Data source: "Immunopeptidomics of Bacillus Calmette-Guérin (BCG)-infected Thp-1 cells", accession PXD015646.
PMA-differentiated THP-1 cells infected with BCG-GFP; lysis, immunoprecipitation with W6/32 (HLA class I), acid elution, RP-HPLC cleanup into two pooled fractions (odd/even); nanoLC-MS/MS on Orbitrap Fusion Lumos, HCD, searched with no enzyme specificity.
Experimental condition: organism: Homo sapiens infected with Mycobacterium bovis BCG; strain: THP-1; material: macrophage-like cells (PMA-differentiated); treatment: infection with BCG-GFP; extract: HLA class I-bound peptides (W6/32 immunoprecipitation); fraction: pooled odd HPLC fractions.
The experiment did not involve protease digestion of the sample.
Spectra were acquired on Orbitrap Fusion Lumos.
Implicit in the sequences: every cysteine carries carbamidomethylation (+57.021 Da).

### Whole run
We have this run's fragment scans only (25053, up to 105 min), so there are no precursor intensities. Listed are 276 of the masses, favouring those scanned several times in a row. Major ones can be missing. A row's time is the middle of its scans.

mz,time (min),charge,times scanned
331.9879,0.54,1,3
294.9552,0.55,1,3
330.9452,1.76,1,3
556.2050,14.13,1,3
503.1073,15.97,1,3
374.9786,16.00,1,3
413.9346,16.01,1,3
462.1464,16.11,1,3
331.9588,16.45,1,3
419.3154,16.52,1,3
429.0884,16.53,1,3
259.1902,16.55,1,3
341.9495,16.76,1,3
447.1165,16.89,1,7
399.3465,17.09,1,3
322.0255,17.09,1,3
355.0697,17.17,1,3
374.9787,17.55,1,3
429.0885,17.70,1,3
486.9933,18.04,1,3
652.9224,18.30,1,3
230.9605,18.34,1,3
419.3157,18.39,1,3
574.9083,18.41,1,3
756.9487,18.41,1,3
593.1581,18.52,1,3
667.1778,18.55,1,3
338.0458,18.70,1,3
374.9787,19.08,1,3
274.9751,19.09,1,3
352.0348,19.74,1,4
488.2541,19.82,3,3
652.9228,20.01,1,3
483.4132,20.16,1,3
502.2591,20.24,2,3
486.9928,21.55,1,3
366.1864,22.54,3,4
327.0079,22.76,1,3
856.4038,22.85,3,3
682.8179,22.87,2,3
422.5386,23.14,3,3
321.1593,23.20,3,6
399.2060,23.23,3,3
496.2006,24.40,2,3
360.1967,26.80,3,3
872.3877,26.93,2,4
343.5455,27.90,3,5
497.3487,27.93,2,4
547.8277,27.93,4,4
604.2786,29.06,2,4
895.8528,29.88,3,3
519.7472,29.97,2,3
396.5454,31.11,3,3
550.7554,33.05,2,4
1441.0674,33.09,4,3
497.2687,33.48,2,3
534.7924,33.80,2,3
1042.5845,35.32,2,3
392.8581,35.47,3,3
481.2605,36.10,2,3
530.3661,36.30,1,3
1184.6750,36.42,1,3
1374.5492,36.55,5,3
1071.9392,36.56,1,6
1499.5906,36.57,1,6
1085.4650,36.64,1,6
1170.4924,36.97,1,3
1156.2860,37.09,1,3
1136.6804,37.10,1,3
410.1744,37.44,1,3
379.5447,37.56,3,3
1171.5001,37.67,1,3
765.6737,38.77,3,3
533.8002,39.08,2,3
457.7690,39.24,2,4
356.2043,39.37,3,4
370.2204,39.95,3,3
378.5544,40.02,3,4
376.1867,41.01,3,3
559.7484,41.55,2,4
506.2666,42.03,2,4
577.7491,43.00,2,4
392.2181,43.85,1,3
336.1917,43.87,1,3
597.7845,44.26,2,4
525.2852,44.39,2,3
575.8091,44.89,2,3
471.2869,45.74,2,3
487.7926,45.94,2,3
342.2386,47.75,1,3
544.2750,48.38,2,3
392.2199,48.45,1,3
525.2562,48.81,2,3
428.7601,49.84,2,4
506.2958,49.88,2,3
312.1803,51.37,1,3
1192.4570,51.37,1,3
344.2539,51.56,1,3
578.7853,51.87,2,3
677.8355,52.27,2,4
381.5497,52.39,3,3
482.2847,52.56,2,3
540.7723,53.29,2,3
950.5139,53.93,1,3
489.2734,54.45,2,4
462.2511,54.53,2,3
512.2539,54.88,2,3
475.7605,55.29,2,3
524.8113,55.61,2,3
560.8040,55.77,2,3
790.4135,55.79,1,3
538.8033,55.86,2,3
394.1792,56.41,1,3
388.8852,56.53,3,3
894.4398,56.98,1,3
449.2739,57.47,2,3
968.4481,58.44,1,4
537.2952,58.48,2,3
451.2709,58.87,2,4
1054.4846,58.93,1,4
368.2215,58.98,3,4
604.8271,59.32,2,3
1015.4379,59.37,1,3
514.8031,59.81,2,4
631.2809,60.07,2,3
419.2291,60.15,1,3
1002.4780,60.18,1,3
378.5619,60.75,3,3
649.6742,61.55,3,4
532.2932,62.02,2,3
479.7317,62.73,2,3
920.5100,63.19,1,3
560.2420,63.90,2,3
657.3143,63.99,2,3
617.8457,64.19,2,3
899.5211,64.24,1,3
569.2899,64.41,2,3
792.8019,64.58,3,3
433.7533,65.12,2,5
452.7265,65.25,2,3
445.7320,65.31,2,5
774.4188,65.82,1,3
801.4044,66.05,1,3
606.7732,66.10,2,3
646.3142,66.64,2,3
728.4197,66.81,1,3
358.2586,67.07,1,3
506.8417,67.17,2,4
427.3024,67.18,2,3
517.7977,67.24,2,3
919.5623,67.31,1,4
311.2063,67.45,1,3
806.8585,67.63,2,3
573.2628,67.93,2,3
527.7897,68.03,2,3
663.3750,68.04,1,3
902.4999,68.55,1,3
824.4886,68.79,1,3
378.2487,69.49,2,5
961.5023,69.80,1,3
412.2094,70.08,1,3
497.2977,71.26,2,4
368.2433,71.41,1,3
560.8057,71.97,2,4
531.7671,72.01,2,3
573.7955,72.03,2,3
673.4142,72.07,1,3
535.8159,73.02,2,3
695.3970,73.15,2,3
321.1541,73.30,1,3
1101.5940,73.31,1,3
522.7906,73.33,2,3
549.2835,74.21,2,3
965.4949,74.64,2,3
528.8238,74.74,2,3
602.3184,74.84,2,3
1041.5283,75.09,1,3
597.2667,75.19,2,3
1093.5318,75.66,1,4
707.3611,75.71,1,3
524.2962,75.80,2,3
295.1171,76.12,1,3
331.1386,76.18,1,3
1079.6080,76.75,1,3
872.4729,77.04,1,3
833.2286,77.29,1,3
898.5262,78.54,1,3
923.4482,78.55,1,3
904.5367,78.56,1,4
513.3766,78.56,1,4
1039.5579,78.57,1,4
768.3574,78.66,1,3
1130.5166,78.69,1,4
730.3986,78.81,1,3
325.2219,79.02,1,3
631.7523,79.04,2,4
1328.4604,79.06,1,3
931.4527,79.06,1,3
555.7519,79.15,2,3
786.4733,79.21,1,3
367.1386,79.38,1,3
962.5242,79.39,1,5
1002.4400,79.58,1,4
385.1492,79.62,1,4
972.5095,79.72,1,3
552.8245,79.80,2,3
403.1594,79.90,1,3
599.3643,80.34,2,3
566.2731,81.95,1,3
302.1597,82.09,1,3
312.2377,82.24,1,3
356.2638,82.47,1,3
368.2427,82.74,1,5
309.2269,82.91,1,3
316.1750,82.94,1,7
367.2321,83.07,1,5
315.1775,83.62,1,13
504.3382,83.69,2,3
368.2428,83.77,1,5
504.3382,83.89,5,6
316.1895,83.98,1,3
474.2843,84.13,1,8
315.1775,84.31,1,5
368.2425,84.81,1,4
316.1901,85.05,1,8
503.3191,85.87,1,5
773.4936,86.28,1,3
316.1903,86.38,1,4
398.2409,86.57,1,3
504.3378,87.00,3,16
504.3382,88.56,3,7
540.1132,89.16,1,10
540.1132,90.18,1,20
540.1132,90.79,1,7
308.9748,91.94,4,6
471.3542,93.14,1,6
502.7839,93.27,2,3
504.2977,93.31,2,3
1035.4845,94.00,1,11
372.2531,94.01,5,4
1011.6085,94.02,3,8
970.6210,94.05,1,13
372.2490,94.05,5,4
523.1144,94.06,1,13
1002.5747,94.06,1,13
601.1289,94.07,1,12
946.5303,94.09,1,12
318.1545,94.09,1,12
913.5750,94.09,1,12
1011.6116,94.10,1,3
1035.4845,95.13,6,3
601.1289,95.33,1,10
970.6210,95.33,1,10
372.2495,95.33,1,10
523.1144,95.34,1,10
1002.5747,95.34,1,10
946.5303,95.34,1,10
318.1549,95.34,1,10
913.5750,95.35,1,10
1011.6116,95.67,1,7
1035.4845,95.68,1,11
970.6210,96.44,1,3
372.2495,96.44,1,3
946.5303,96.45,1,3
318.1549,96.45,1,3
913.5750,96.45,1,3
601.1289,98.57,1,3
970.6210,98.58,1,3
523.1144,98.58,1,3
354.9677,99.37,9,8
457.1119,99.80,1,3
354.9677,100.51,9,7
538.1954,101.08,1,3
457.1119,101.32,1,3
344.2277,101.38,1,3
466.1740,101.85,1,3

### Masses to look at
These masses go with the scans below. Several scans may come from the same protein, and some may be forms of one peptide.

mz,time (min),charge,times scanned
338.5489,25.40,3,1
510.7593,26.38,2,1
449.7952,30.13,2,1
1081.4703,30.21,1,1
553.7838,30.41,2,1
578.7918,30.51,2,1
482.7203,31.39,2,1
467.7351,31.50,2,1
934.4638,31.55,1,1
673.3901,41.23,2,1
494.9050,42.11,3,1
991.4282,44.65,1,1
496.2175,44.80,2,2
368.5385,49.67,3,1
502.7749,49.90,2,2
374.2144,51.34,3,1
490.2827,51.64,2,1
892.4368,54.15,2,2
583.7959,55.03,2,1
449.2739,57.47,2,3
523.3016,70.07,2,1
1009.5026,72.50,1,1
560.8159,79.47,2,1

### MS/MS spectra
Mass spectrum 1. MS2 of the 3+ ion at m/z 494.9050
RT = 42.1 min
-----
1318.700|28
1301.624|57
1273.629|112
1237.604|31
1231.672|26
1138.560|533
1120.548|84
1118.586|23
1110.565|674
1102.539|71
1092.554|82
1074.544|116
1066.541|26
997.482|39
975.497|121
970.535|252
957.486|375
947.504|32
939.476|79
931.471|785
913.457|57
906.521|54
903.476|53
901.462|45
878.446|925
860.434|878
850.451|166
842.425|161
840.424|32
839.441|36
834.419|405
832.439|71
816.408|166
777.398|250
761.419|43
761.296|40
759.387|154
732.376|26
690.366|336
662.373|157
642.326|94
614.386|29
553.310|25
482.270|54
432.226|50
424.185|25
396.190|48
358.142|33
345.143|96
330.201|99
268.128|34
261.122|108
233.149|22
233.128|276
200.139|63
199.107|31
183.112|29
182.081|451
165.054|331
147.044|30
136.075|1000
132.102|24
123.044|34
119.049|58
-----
What each peak is: imm. Y = 136.075 | y1 = 182.081 | internal TP = 199.107 | b4-NH3^2 = 233.128 | internal PY = 261.122 | y2 = 345.143 | internal PYY = 424.185 | b4 = 482.270 | b5 = 553.310 | a6 = 662.373 | b6 = 690.366 | b7-H2O = 759.387 | b7 = 777.398 | a8 = 850.451 | b8-H2O = 860.434 | b8 = 878.446 | a9 = 947.504 | b9-H2O = 957.486 | b9 = 975.497 | a10 = 1110.565 | b10-H2O = 1120.548 | b10 = 1138.560 | a11 = 1273.629 | b11 = 1301.624
Ranking:
1) LPRDAHSTPYYY - 0.99
Source protein: Gamma-tubulin complex component 3 (TUBGCP3, Q96CW5, Homo sapiens)

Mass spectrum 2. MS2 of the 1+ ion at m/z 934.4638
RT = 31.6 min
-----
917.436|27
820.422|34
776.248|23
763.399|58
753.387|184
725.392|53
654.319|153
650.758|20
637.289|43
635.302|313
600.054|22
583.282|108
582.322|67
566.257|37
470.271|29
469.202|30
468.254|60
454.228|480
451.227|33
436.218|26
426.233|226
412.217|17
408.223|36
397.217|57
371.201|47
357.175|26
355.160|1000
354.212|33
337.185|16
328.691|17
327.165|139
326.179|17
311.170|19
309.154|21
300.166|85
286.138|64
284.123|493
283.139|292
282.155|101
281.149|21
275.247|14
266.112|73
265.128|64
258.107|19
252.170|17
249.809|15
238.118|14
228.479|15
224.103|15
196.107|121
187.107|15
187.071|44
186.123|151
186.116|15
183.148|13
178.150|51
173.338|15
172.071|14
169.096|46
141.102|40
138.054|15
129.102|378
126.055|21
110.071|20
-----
What each peak is: b2 = 172.071 | internal ADA = 258.107 | y2 = 281.149 | internal PAD = 284.123 | internal DAV = 286.138 | b3 = 300.166 | internal GKPA = 354.212 | internal PADA = 355.160 | internal ADAV = 357.175 | b4 = 397.217 | internal KPAD = 412.217 | b5-NH3 = 451.227 | internal PADAV = 454.228 | b5 = 468.254 | b6-NH3 = 566.257 | b6 = 583.282 | y6 = 635.302 | b7-NH3 = 637.289 | b7 = 654.319 | a8 = 725.392 | b8 = 753.387 | y7 = 763.399 | y8 = 820.422 | prec-NH3 = 917.436
Ranking:
1) NGKPADAVY - 0.99
Source protein: Ras GTPase-activating protein-binding protein 1 (G3BP1, Q13283, Homo sapiens)

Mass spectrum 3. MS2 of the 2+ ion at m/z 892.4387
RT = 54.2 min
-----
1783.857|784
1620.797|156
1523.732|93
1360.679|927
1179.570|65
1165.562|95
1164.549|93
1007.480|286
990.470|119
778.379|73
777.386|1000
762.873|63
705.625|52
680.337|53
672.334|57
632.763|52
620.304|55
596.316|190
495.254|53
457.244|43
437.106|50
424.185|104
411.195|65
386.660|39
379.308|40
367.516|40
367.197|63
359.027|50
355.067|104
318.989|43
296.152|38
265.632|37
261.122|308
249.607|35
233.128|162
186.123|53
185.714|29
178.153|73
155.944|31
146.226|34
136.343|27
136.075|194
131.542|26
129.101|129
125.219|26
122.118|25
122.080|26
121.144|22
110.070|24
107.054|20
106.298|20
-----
What each peak is: imm. Y = 136.075 | internal GK = 186.123 | a2 = 233.128 | b2 = 261.122 | y3 = 367.197 | internal PGQQ = 411.195 | b3 = 424.185 | internal PYPV = 457.244 | y4 = 495.254 | internal PGQQGK = 596.316 | b5 = 620.304 | y13-NH3^2 = 672.334 | y6 = 680.337 | y7 = 777.386 | b9 = 1007.480 | y11 = 1164.549 | y11 M+1 = 1165.562 | y13 = 1360.679 | y14 = 1523.732 | y15 = 1620.797 | prec = 1783.857
Ranking:
1) YPYPVSNSVPGQQGKY - 0.99
Source protein: Ataxin-2-like protein (ATXN2L, Q8WWM7, Homo sapiens)

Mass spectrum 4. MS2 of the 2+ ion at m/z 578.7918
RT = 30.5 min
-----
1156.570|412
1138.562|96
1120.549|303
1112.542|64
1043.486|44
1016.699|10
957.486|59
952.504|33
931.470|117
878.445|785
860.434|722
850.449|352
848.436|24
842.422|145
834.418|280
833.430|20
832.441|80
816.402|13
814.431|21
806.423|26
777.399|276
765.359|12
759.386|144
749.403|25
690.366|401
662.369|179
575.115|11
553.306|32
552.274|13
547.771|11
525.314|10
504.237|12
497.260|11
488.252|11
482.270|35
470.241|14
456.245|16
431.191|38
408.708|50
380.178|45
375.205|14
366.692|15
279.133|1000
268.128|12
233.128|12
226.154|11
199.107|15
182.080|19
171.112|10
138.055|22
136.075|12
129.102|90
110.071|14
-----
Against scan 1, the neutral mass is about 326.12 Da lighter. Recurring here: scan 1's b4, b5, b6, b7, b8 and y1.
What each peak is: imm. H = 110.071 | imm. Y = 136.075 | internal TP-CO = 171.112 | y1 = 182.080 | internal TP = 199.107 | y2 = 279.133 | y3 = 380.178 | b4 = 482.270 | b9^2 = 488.252 | a5 = 525.314 | b5 = 553.306 | a6 = 662.369 | b6 = 690.366 | a7 = 749.403 | b7-H2O = 759.386 | b7 = 777.399 | a8 = 850.449 | b8-H2O = 860.434 | b8 = 878.445 | b9-H2O = 957.486 | y9 = 1043.486 | prec = 1156.570
Ranking:
1) LPRDAHSTPY - 0.99
Source protein: Gamma-tubulin complex component 3 (TUBGCP3, Q96CW5, Homo sapiens)

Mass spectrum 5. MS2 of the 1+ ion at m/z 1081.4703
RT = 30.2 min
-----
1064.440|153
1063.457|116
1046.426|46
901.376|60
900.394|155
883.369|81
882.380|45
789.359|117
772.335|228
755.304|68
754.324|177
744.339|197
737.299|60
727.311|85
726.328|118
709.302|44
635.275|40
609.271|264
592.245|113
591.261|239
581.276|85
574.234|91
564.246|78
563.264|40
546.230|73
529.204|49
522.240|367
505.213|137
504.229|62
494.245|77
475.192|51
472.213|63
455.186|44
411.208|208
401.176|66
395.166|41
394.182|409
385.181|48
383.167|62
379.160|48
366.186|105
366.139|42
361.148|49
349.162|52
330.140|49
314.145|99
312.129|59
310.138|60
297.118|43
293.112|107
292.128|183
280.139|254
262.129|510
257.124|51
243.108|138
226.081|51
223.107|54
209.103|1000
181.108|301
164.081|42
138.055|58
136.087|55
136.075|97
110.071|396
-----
What each peak is: imm. H = 110.071 | imm. Y = 136.075 | a2 = 181.108 | b2 = 209.103 | internal NQ = 243.108 | internal AAN = 257.124 | b3 = 280.139 | y2-H2O = 292.128 | y2 = 310.138 | internal NQS-H2O = 312.129 | internal ANQ = 314.145 | internal NQS = 330.140 | internal QSY-H2O = 361.148 | a4 = 366.186 | internal QSY = 379.160 | internal AANQ = 385.181 | b4 = 394.182 | internal ANQS = 401.176 | a5 = 494.245 | b5-H2O = 504.229 | b5-NH3 = 505.213 | b5 = 522.240 | a6 = 581.276 | b6-H2O = 591.261 | b6-NH3 = 592.245 | b6 = 609.271 | a7 = 744.339 | b7-H2O = 754.324 | b7-NH3 = 755.304 | b7 = 772.335 | b8-H2O = 882.380 | b8-NH3 = 883.369 | b8 = 900.394 | prec-H2O = 1063.457 | prec-NH3 = 1064.440
Ranking:
1) HAANQSYQY - 0.99
Source protein: Alpha-actinin-4 (ACTN4, O43707, Homo sapiens)

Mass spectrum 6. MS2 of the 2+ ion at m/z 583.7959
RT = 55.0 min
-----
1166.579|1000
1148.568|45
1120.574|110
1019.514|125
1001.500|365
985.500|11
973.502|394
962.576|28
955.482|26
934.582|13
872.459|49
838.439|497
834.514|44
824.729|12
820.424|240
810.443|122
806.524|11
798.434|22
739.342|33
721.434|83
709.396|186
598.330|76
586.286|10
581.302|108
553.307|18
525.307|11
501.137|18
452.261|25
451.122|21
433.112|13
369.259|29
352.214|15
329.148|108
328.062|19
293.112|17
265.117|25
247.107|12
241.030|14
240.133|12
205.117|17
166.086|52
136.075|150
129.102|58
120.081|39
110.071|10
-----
What each peak is: imm. F = 120.081 | imm. Y = 136.075 | y1 = 166.086 | internal EY-CO = 265.117 | internal EY = 293.112 | y2 = 329.148 | b4 = 452.261 | a5 = 553.307 | b5 = 581.302 | y4 = 586.286 | b6 = 709.396 | a7 = 810.443 | b7-H2O = 820.424 | b7 = 838.439 | a8 = 973.502 | b8 = 1001.500 | prec = 1166.579
Ranking:
1) (pyro)-QARLEKEYF - 0.99
Source protein: NPC intracellular cholesterol transporter 1 (NPC1, O15118, Homo sapiens)

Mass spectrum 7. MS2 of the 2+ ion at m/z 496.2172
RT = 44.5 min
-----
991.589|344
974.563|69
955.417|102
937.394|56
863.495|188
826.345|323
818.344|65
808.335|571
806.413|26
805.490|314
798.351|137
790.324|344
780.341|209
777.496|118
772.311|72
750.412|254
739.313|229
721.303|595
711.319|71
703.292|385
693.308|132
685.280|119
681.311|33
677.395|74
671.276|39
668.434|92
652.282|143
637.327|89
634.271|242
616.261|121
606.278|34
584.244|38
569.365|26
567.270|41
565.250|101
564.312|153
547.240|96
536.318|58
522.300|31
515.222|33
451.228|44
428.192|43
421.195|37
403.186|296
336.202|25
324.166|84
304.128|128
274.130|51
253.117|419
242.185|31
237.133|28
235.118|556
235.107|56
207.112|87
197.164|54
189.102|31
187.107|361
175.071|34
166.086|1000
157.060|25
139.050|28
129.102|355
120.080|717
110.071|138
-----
What each peak is: imm. H = 110.071 | imm. F = 120.080 | internal SS-H2O = 157.060 | y1 = 166.086 | internal SS = 175.071 | y2-H2O = 235.107 | b2 = 235.118 | y2 = 253.117 | b3-H2O = 403.186 | b3 = 421.195 | internal PWGS = 428.192 | internal PWGSS = 515.222 | b5-H2O = 547.240 | b5 = 565.250 | b6-H2O = 634.271 | b6 = 652.282 | a7 = 711.319 | b7-H2O = 721.303 | b7 = 739.313 | a8 = 798.351 | b8-H2O = 808.335 | b8 = 826.345
Ranking:
1) HPWGSSSSF - 0.99
Source protein: Interleukin-27 subunit beta (EBI3, Q14213, Homo sapiens)

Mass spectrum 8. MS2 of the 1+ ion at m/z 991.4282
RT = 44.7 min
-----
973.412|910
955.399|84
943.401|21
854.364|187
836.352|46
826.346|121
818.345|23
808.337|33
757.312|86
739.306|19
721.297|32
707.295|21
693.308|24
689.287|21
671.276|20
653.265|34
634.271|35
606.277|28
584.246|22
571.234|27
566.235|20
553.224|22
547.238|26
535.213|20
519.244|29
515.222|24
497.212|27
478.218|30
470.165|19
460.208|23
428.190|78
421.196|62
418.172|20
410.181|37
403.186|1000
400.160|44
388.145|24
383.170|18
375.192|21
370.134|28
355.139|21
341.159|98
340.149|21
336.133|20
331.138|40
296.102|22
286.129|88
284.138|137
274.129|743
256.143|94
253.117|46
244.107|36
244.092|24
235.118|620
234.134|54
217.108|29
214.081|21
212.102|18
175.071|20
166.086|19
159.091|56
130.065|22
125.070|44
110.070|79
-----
The same neutral mass as scan 7, at another charge and at about the same time. Recurring here: scan 7's b2, b3, b7, b8, y1 and y2.
What each peak is: imm. H = 110.070 | imm. W = 159.091 | y1 = 166.086 | internal SS = 175.071 | b2 = 235.118 | internal WG = 244.107 | y2 = 253.117 | internal PW-CO = 256.143 | internal PW = 284.138 | internal WGS = 331.138 | y3 = 340.149 | internal PWG = 341.159 | internal WGSS = 418.172 | b3 = 421.196 | internal PWGS = 428.190 | b4-H2O = 460.208 | b4 = 478.218 | internal PWGSS = 515.222 | b5-H2O = 547.238 | y6-H2O = 553.224 | y6 = 571.234 | b6-H2O = 634.271 | b7-H2O = 721.297 | b7 = 739.306 | y7 = 757.312 | b8-H2O = 808.337 | b8 = 826.346 | y8-H2O = 836.352 | y8 = 854.364 | prec-H2O = 973.412
Ranking:
1) HPWGSSSSF - 0.99
Source protein: Interleukin-27 subunit beta (EBI3, Q14213, Homo sapiens)

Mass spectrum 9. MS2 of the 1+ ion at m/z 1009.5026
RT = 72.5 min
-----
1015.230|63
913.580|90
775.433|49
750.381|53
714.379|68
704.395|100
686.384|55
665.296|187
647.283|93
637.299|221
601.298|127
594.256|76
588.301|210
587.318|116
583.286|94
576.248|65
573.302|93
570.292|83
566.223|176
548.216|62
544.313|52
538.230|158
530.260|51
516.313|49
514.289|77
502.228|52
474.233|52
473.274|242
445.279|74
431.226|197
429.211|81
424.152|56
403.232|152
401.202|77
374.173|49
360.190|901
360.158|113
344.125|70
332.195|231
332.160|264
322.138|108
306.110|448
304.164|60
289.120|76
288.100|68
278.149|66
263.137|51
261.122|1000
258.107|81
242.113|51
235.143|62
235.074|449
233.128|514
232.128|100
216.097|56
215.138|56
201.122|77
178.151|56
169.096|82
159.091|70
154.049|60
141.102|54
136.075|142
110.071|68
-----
What each peak is: imm. Y = 136.075 | y2 = 232.128 | b2 = 235.074 | b3-CH4SO = 242.113 | b3 = 306.110 | internal APY = 332.160 | internal PYV = 360.190 | internal APYV = 431.226 | internal PYVL = 473.274 | b5-CH4SO = 502.228 | a5 = 538.230 | b5-H2O = 548.216 | b5 = 566.223 | internal PYVLN = 587.318 | b6-CH4SO = 601.298 | a6 = 637.299 | b6-H2O = 647.283 | b6 = 665.296 | y6 = 704.395 | b7-CH4SO = 714.379 | y7 = 775.433
Ranking:
1) SM(ox)APYVLNV - 0.99
Source protein: Interleukin-27 subunit beta (EBI3, Q14213, Homo sapiens)

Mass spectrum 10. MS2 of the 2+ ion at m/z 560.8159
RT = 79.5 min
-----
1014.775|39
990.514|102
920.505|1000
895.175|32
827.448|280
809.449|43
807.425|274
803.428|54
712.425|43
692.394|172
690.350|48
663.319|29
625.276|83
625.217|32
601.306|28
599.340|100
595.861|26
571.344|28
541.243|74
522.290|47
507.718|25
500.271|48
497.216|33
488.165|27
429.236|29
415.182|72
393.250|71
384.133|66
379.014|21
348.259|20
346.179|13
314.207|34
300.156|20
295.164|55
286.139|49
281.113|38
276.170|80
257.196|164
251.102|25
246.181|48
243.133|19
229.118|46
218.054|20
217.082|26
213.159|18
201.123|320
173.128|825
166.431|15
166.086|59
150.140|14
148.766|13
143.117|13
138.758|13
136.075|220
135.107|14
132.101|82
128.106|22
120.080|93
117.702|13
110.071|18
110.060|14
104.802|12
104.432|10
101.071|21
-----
What each peak is: imm. F = 120.080 | a2 = 173.128 | b2 = 201.123 | internal VL = 213.159 | internal LD = 229.118 | internal LE = 243.133 | y2 = 246.181 | internal FK = 276.170 | internal LDG = 286.139 | internal GLE = 300.156 | b3 = 314.207 | y3 = 393.250 | internal DGLE = 415.182 | b4 = 429.236 | y4 = 522.290 | a6 = 571.344 | b6 = 599.340 | y6 = 692.394 | y7 = 807.425 | y8 = 920.505
Ranking:
1) TVLDGLEFKV - 0.99
Source protein: Structural maintenance of chromosomes protein 2 (SMC2, O95347, Homo sapiens)

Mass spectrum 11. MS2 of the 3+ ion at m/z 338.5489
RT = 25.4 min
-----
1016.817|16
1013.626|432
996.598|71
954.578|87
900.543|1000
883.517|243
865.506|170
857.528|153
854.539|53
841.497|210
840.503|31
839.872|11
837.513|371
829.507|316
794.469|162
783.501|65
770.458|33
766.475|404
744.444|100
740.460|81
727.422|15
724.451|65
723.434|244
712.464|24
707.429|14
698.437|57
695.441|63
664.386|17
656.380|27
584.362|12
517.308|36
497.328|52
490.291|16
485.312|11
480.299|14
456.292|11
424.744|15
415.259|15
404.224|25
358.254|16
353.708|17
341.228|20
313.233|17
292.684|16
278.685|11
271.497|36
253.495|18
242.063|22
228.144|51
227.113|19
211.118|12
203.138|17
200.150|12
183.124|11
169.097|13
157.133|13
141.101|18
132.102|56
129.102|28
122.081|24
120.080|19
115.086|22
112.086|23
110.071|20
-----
What each peak is: imm. R-NH3 = 112.086 | y1 = 132.102 | a2 = 200.150 | y2 = 203.138 | b2-NH3 = 211.118 | b2 = 228.144 | b5^2 = 292.684 | a3 = 313.233 | b3 = 341.228 | b4-NH3 = 480.299 | b4 = 497.328 | y5 = 517.308 | b5 = 584.362 | y6-NH3 = 656.380 | a6 = 712.464 | b6-NH3 = 723.434 | b6 = 740.460 | b7-NH3 = 794.469 | y8-NH3 = 840.503 | y8 = 857.528 | b8-NH3 = 865.506 | prec = 1013.626
Ranking:
1) RALRSRAAL - 0.99
Source protein: Prolyl 3-hydroxylase 1 (P3H1, Q32P28, Homo sapiens)

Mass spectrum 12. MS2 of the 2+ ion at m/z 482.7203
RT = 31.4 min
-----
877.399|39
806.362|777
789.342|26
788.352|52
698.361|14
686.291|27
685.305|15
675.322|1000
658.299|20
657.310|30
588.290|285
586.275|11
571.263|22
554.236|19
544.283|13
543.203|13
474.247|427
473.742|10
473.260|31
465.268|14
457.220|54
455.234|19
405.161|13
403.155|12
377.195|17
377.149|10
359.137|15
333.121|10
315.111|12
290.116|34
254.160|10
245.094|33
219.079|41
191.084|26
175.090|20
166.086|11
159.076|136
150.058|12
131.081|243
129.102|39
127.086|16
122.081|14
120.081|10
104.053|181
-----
What each peak is: imm. M = 104.053 | a2 = 131.081 | y1 = 150.058 | b2 = 159.076 | internal MS-CO = 191.084 | internal MS = 219.079 | internal PR = 254.160 | b3 = 290.116 | internal MSN-H2O = 315.111 | internal MSN = 333.121 | b4-H2O = 359.137 | b4 = 377.149 | y3 = 377.195 | internal SNPR = 455.234 | y4-NH3 = 457.220 | y4 = 474.247 | y5-NH3 = 571.263 | y5 = 588.290 | y6-H2O = 657.310 | y6-NH3 = 658.299 | y6 = 675.322 | y7-H2O = 788.352 | y7-NH3 = 789.342 | y7 = 806.362 | y8 = 877.399
Ranking:
1) SAMSNPRAM - 0.99
Source protein: Ubiquilin-1 (UBQLN1, Q9UMX0, Homo sapiens) (or a close relative)

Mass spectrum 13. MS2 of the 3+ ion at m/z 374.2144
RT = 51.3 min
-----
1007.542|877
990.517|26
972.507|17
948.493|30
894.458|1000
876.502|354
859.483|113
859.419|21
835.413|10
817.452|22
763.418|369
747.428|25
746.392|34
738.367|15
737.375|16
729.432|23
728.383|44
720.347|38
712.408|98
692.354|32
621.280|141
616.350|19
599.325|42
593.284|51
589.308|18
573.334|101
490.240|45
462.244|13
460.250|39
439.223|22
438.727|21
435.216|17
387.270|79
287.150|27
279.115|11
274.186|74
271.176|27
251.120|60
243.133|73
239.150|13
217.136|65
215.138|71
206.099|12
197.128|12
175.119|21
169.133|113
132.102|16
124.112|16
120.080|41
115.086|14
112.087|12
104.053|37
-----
What each peak is: imm. M = 104.053 | imm. R-NH3 = 112.087 | imm. F = 120.080 | y1 = 132.102 | a2 = 217.136 | internal MF-CO = 251.120 | y2-NH3 = 271.176 | internal MF = 279.115 | y3 = 387.270 | internal MFR = 435.216 | internal FRGE = 490.240 | y5 = 573.334 | y6-NH3 = 712.408 | y6 = 729.432 | y7-NH3 = 859.483 | y7 = 876.502 | b8-NH3 = 972.507 | y8-NH3 = 990.517 | y8 = 1007.542
Ranking:
1) IMFRGEVRL - 0.99
Source protein: Ras GTPase-activating protein-binding protein 1 (G3BP1, Q13283, Homo sapiens) (or a close relative)

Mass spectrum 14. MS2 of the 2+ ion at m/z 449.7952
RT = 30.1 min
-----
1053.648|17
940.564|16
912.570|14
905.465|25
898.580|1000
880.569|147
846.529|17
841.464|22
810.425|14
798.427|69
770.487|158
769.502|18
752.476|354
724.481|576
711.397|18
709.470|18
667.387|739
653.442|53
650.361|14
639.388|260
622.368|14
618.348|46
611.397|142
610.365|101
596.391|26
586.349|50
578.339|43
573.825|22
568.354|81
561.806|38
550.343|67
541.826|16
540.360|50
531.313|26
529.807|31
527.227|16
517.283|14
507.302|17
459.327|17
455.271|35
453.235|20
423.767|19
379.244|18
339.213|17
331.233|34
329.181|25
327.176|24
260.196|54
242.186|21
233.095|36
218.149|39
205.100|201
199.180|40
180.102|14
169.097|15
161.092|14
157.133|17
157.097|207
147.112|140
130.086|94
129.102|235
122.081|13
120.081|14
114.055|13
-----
What each peak is: b1 = 114.055 | y1-H2O = 129.102 | y1-NH3 = 130.086 | y1 = 147.112 | y2-H2O = 242.186 | y2 = 260.196 | b3 = 327.176 | y3 = 331.233 | b4 = 455.271 | a5 = 540.360 | b5-H2O = 550.343 | b5 = 568.354 | a6 = 611.397 | b6-NH3 = 622.368 | b6 = 639.388 | a7 = 724.481 | b7 = 752.476 | prec = 898.580
Ranking:
1) (ac)-AGRKLALK - 0.95
Source protein: ATP synthase peripheral stalk subunit d, mitochondrial (ATP5PD, O75947, Homo sapiens)

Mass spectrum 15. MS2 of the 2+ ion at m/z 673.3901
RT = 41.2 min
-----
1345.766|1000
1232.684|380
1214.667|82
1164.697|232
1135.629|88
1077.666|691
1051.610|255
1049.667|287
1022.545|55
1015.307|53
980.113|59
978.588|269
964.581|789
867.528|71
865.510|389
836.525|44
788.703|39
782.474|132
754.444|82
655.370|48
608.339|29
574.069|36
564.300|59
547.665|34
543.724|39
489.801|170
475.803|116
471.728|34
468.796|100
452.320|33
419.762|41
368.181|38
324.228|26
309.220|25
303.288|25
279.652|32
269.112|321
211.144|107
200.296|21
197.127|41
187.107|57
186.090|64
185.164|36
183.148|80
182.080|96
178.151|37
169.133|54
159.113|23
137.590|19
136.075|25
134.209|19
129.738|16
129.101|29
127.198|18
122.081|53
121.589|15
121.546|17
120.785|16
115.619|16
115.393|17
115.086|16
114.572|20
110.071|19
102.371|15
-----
What each peak is: imm. Y = 136.075 | internal VS-CO = 159.113 | internal PV-CO = 169.133 | y1 = 182.080 | a2 = 183.148 | internal VS = 187.107 | internal PV = 197.127 | b2 = 211.144 | y2 = 269.112 | b3 = 324.228 | y3 = 368.181 | b4 = 452.320 | b9^2 = 489.801 | y5 = 564.300 | y11-NH3^2 = 608.339 | b7 = 782.474 | b9 = 978.588 | y9 = 1022.545 | a10 = 1049.667 | b10 = 1077.666 | y10 = 1135.629 | b11 = 1164.697 | y11-H2O = 1214.667 | y11 = 1232.684 | prec = 1345.766
Ranking:
1) IPIKKSDPVVSY - 0.99
Source protein: Elongation factor 2 (EEF2, P13639, Homo sapiens)

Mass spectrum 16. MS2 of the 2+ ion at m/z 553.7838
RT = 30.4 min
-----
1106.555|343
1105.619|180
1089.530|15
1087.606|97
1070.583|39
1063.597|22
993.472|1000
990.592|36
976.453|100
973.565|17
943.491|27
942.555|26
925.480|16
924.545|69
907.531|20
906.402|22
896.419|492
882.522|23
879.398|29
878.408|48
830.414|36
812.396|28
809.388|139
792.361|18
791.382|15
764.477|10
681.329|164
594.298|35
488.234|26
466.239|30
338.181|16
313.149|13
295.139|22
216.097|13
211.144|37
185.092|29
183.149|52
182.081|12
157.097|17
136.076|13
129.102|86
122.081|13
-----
What each peak is: imm. Y = 136.076 | internal PS-CO = 157.097 | y1 = 182.081 | a2 = 183.149 | internal PS = 185.092 | b2 = 211.144 | internal SQ = 216.097 | internal PSQ-H2O = 295.139 | internal PSQ = 313.149 | y2 = 338.181 | y3 = 466.239 | y8-H2O^2 = 488.234 | y4 = 594.298 | y5 = 681.329 | y6-H2O = 791.382 | y6-NH3 = 792.361 | y6 = 809.388 | y7-H2O = 878.408 | y7-NH3 = 879.398 | y7 = 896.419 | b8 = 925.480 | y8-NH3 = 976.453 | y8 = 993.472 | prec = 1106.555
Ranking:
1) LPSQSQQRY - 0.99
Source protein: AT-rich interactive domain-containing protein 1B (ARID1B, Q8NFD5, Homo sapiens)

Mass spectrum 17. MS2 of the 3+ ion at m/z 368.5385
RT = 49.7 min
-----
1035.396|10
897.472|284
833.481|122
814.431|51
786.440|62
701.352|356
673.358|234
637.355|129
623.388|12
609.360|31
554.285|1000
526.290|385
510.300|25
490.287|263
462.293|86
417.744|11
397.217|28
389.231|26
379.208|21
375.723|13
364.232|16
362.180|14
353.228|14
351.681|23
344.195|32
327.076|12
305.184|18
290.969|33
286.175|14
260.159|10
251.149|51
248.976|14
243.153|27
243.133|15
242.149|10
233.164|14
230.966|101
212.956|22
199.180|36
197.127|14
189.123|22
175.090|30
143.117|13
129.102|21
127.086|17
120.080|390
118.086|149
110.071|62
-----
What each peak is: imm. H = 110.071 | y1 = 118.086 | imm. F = 120.080 | y2 = 189.123 | internal LH = 251.149 | internal LTA = 286.175 | y6^2 = 344.195 | b3-CH4SO = 353.228 | a3 = 389.231 | b4-CH4SO = 490.287 | a4 = 526.290 | b4 = 554.285 | b5-CH4SO = 637.355 | a5 = 673.358 | b5 = 701.352 | a6 = 786.440 | b6 = 814.431 | b7-H2O = 897.472
Ranking:
1) RM(ox)LHFLTAV - 0.99
Source protein: Ataxin-2-like protein (ATXN2L, Q8WWM7, Homo sapiens)

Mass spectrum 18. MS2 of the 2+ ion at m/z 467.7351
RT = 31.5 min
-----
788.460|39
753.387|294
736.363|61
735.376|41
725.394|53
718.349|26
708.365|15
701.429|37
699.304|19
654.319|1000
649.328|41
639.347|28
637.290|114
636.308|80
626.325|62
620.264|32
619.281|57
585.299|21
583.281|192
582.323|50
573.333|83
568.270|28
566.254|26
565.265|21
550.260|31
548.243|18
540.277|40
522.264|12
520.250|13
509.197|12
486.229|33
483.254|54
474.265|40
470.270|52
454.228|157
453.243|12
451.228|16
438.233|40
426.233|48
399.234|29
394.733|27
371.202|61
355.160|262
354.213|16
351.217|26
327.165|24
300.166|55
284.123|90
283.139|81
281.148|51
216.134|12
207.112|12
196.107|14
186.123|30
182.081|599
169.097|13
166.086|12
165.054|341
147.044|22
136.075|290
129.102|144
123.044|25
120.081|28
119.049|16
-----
The same neutral mass as scan 2, in a different charge state and at about the same time. The peaks in common include scan 2's b3, b6, b7, b8 and y2.
What each peak is: imm. Y = 136.075 | internal PA = 169.097 | y1 = 182.081 | internal GK = 186.123 | y2 = 281.148 | b3-NH3 = 283.139 | internal PAD = 284.123 | b3 = 300.166 | internal GKPA = 354.213 | internal PADA = 355.160 | b5-NH3 = 451.228 | internal PADAV = 454.228 | b6-NH3 = 566.254 | b6 = 583.281 | a7 = 626.325 | b7-H2O = 636.308 | b7-NH3 = 637.290 | b7 = 654.319 | a8 = 725.394 | b8-H2O = 735.376 | b8-NH3 = 736.363 | b8 = 753.387
Ranking:
1) NGKPADAVY - 0.99
Source protein: Ras GTPase-activating protein-binding protein 1 (G3BP1, Q13283, Homo sapiens)

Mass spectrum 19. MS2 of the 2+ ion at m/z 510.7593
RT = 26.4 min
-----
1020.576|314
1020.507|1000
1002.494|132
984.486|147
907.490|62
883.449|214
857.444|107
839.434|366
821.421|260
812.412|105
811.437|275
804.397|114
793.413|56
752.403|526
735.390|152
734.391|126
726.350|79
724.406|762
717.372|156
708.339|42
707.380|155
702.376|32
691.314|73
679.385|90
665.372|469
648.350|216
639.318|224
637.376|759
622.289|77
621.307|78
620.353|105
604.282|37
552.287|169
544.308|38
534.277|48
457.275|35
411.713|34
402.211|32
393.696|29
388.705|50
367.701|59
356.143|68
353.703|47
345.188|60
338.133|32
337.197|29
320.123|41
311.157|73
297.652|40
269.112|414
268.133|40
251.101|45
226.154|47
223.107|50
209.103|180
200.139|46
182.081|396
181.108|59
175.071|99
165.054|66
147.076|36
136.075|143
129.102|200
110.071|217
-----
What each peak is: imm. H = 110.071 | imm. Y = 136.075 | internal SS-CO = 147.076 | internal SS = 175.071 | a2 = 181.108 | y1 = 182.081 | internal AK = 200.139 | b2 = 209.103 | y2-H2O = 251.101 | b5-NH3^2 = 268.133 | y2 = 269.112 | b3 = 337.197 | y3-H2O = 338.133 | y3 = 356.143 | b7-H2O^2 = 367.701 | internal KTNI = 457.275 | b5-H2O = 534.277 | b5 = 552.287 | a6 = 637.376 | b6-NH3 = 648.350 | b6 = 665.372 | a7 = 724.406 | b7-H2O = 734.391 | b7 = 752.403 | a8 = 811.437 | y7 = 812.412 | b8-H2O = 821.421 | b8 = 839.434 | y8 = 883.449 | prec = 1020.507
Ranking:
1) HAKTNISSY - 0.99
Source protein: Phosphatidate phosphatase LPIN1 (LPIN1, Q14693, Homo sapiens)

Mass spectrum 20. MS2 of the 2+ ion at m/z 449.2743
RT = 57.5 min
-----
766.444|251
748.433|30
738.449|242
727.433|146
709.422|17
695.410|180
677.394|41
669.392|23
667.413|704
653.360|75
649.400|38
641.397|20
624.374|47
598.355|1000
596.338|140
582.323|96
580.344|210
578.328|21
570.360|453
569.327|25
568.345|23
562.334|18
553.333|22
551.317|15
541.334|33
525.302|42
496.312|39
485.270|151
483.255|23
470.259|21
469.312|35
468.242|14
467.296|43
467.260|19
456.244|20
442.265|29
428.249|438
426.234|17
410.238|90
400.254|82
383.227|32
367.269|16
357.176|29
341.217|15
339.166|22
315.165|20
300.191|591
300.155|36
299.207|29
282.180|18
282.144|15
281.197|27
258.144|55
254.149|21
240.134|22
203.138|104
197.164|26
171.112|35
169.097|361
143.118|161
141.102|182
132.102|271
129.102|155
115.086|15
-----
What each peak is: y1 = 132.102 | internal PA-CO = 141.102 | a2 = 143.118 | internal PA = 169.097 | b2 = 171.112 | y2 = 203.138 | internal KE-H2O = 240.134 | internal KE = 258.144 | b3-H2O = 281.197 | internal EGI-H2O = 282.144 | b3-NH3 = 282.180 | b3 = 299.207 | internal EGI = 300.155 | y3 = 300.191 | internal KEG = 315.165 | a4 = 400.254 | b4-H2O = 410.238 | b4 = 428.249 | b5-H2O = 467.260 | b5-NH3 = 468.242 | b5 = 485.270 | a6 = 570.360 | b6-H2O = 580.344 | b6 = 598.355 | a7 = 667.413 | b7-H2O = 677.394 | b7 = 695.410 | y7-H2O = 709.422 | y7 = 727.433 | a8 = 738.449 | b8-H2O = 748.433 | b8 = 766.444
Ranking:
1) GLKEGIPAL - 0.95
Source protein: Elongation factor 2 (EEF2, P13639, Homo sapiens)

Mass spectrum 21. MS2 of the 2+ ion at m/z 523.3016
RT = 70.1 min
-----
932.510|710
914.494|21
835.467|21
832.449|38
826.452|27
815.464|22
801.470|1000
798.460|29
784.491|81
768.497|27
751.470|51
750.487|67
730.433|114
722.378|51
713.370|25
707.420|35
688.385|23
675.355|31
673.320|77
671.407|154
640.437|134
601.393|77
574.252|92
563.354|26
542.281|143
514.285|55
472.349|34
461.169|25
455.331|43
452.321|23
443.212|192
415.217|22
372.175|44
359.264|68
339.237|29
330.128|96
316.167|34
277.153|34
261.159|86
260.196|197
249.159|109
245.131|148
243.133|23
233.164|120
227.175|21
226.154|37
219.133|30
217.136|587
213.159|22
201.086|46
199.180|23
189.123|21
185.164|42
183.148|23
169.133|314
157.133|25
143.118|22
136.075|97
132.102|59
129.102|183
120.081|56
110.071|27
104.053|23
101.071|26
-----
What each peak is: imm. M = 104.053 | y1 = 132.102 | internal LV-CO = 185.164 | internal AE = 201.086 | internal LV = 213.159 | a2 = 217.136 | internal EL = 243.133 | b2 = 245.131 | y2 = 260.196 | b3 = 316.167 | internal AEE = 330.128 | y3 = 359.264 | internal EEL = 372.175 | internal AEEL = 443.212 | internal MAEE = 461.169 | y4 = 472.349 | b5 = 574.252 | y5 = 601.393 | y6 = 730.433 | y7 = 801.470 | b8 = 914.494 | y8 = 932.510
Ranking:
1) IMAEELVKL - 0.99
Source protein: TATA element modulatory factor (TMF1, P82094, Homo sapiens)

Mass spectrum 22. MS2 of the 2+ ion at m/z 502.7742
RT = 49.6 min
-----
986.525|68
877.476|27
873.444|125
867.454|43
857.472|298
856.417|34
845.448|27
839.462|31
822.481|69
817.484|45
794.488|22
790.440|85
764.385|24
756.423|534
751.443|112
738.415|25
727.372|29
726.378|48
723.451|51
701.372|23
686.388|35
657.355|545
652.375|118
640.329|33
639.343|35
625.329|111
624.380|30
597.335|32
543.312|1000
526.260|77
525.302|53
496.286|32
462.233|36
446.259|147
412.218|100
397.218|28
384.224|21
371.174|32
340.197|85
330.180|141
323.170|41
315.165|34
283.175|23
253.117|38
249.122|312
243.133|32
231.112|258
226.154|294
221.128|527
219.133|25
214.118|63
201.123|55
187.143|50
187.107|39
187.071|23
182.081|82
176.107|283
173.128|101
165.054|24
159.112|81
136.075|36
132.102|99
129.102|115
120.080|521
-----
What each peak is: imm. F = 120.080 | y1 = 132.102 | internal TV-CO = 173.128 | internal GE = 187.071 | internal TV = 201.123 | internal VN = 214.118 | a2 = 221.128 | internal PK = 226.154 | b2-H2O = 231.112 | y2-H2O = 243.133 | b2 = 249.122 | internal PKG = 283.175 | internal TVN = 315.165 | b3-H2O = 330.180 | internal NPK = 340.197 | internal NPKG = 397.218 | internal TVNP = 412.218 | y4 = 446.259 | b4 = 462.233 | y5-H2O = 525.302 | y5 = 543.312 | y6-H2O = 639.343 | y6-NH3 = 640.329 | y6 = 657.355 | b7-NH3 = 727.372 | y7-H2O = 738.415 | y7 = 756.423 | y8-H2O = 839.462 | a8 = 845.448 | b8-NH3 = 856.417 | y8 = 857.472 | b8 = 873.444
Ranking:
1) FTVNPKGEL - 0.99
Source protein: Phosphatidate phosphatase LPIN1 (LPIN1, Q14693, Homo sapiens) (or a close relative)

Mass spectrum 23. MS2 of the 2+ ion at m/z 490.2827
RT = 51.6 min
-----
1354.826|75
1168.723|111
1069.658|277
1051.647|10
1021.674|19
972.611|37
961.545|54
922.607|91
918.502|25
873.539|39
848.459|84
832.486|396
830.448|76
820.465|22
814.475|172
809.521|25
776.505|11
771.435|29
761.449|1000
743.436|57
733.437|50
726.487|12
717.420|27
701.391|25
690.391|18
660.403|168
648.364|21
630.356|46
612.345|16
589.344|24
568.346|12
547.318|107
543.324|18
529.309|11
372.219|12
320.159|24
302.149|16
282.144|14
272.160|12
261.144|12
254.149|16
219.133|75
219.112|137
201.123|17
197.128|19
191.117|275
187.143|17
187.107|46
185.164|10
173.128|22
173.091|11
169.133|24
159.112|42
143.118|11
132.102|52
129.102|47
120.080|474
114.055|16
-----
What each peak is: imm. F = 120.080 | y1 = 132.102 | internal AT = 173.091 | a2 = 191.117 | y2-H2O = 201.123 | b2 = 219.112 | y2 = 219.133 | y3-H2O = 272.160 | b3-H2O = 302.149 | b3 = 320.159 | y5-H2O = 529.309 | y5 = 547.318 | b5 = 589.344 | y6 = 660.403 | b6 = 690.391 | y7-H2O = 743.436 | y7 = 761.449 | y8-H2O = 814.475 | a8 = 820.465 | b8-H2O = 830.448 | y8 = 832.486 | b8 = 848.459
Ranking:
1) FATIRTASL - 0.99
Source protein: Serine/threonine-protein kinase TAO1 (TAOK1, Q7L7X3, Homo sapiens) (or a close relative)

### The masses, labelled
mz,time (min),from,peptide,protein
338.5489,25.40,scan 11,RALRSRAAL,P3H1
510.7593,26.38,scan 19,HAKTNISSY,LPIN1
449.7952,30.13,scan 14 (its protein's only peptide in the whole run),(ac)-AGRKLALK,ATP5PD (rests on one peptide)
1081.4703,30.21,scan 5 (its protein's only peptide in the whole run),HAANQSYQY,ACTN4 (rests on one peptide)
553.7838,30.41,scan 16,LPSQSQQRY,ARID1B
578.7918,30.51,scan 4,LPRDAHSTPY,TUBGCP3
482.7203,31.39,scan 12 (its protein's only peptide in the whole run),SAMSNPRAM,UBQLN1 (or a close relative) (rests on one peptide)
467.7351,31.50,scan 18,NGKPADAVY,G3BP1
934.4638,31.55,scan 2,NGKPADAVY,G3BP1
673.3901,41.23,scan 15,IPIKKSDPVVSY,EEF2
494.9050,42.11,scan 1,LPRDAHSTPYYY,TUBGCP3
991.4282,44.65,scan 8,HPWGSSSSF,EBI3
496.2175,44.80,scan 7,HPWGSSSSF,EBI3
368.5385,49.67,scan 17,RM(ox)LHFLTAV,ATXN2L
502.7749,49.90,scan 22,FTVNPKGEL,LPIN1 (or a close relative)
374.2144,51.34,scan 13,IMFRGEVRL,G3BP1 (or a close relative)
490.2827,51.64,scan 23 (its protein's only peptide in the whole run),FATIRTASL,TAOK1 (or a close relative) (rests on one peptide)
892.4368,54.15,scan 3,YPYPVSNSVPGQQGKY,ATXN2L
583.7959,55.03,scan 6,(pyro)-QARLEKEYF,NPC1
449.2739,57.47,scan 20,GLKEGIPAL,EEF2
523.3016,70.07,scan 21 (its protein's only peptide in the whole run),IMAEELVKL,TMF1 (rests on one peptide)
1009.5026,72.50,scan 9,SM(ox)APYVLNV,EBI3
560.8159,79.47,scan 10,TVLDGLEFKV,SMC2

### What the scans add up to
- Scans 1 and 4: 2 peptides of Gamma-tubulin complex component 3 (TUBGCP3, Q96CW5, Homo sapiens). These scans cover residues 122-133 of its 907 residues.
- Scans 2, 13 and 18: 2 peptides of Ras GTPase-activating protein-binding protein 1 (G3BP1, Q13283, Homo sapiens). These scans cover residues 48-56 and 400-408 of its 466 residues. 1 of the peptides could also come from a close relative.
- Scans 3 and 17: 2 peptides of Ataxin-2-like protein (ATXN2L, Q8WWM7, Homo sapiens). These scans cover residues 122-130 and 729-744 of its 1075 residues.
- Scans 7, 8 and 9: 2 peptides of Interleukin-27 subunit beta (EBI3, Q14213, Homo sapiens). These scans cover residues 98-106 and 110-118 of its 229 residues.
- Scans 15 and 20: 2 peptides of Elongation factor 2 (EEF2, P13639, Homo sapiens). These scans cover residues 568-579 and 843-851 of its 858 residues.
- Scans 19 and 22: 2 peptides of Phosphatidate phosphatase LPIN1 (LPIN1, Q14693, Homo sapiens). These scans cover residues 819-827 and 831-839 of its 890 residues. 1 of the peptides could also come from a close relative.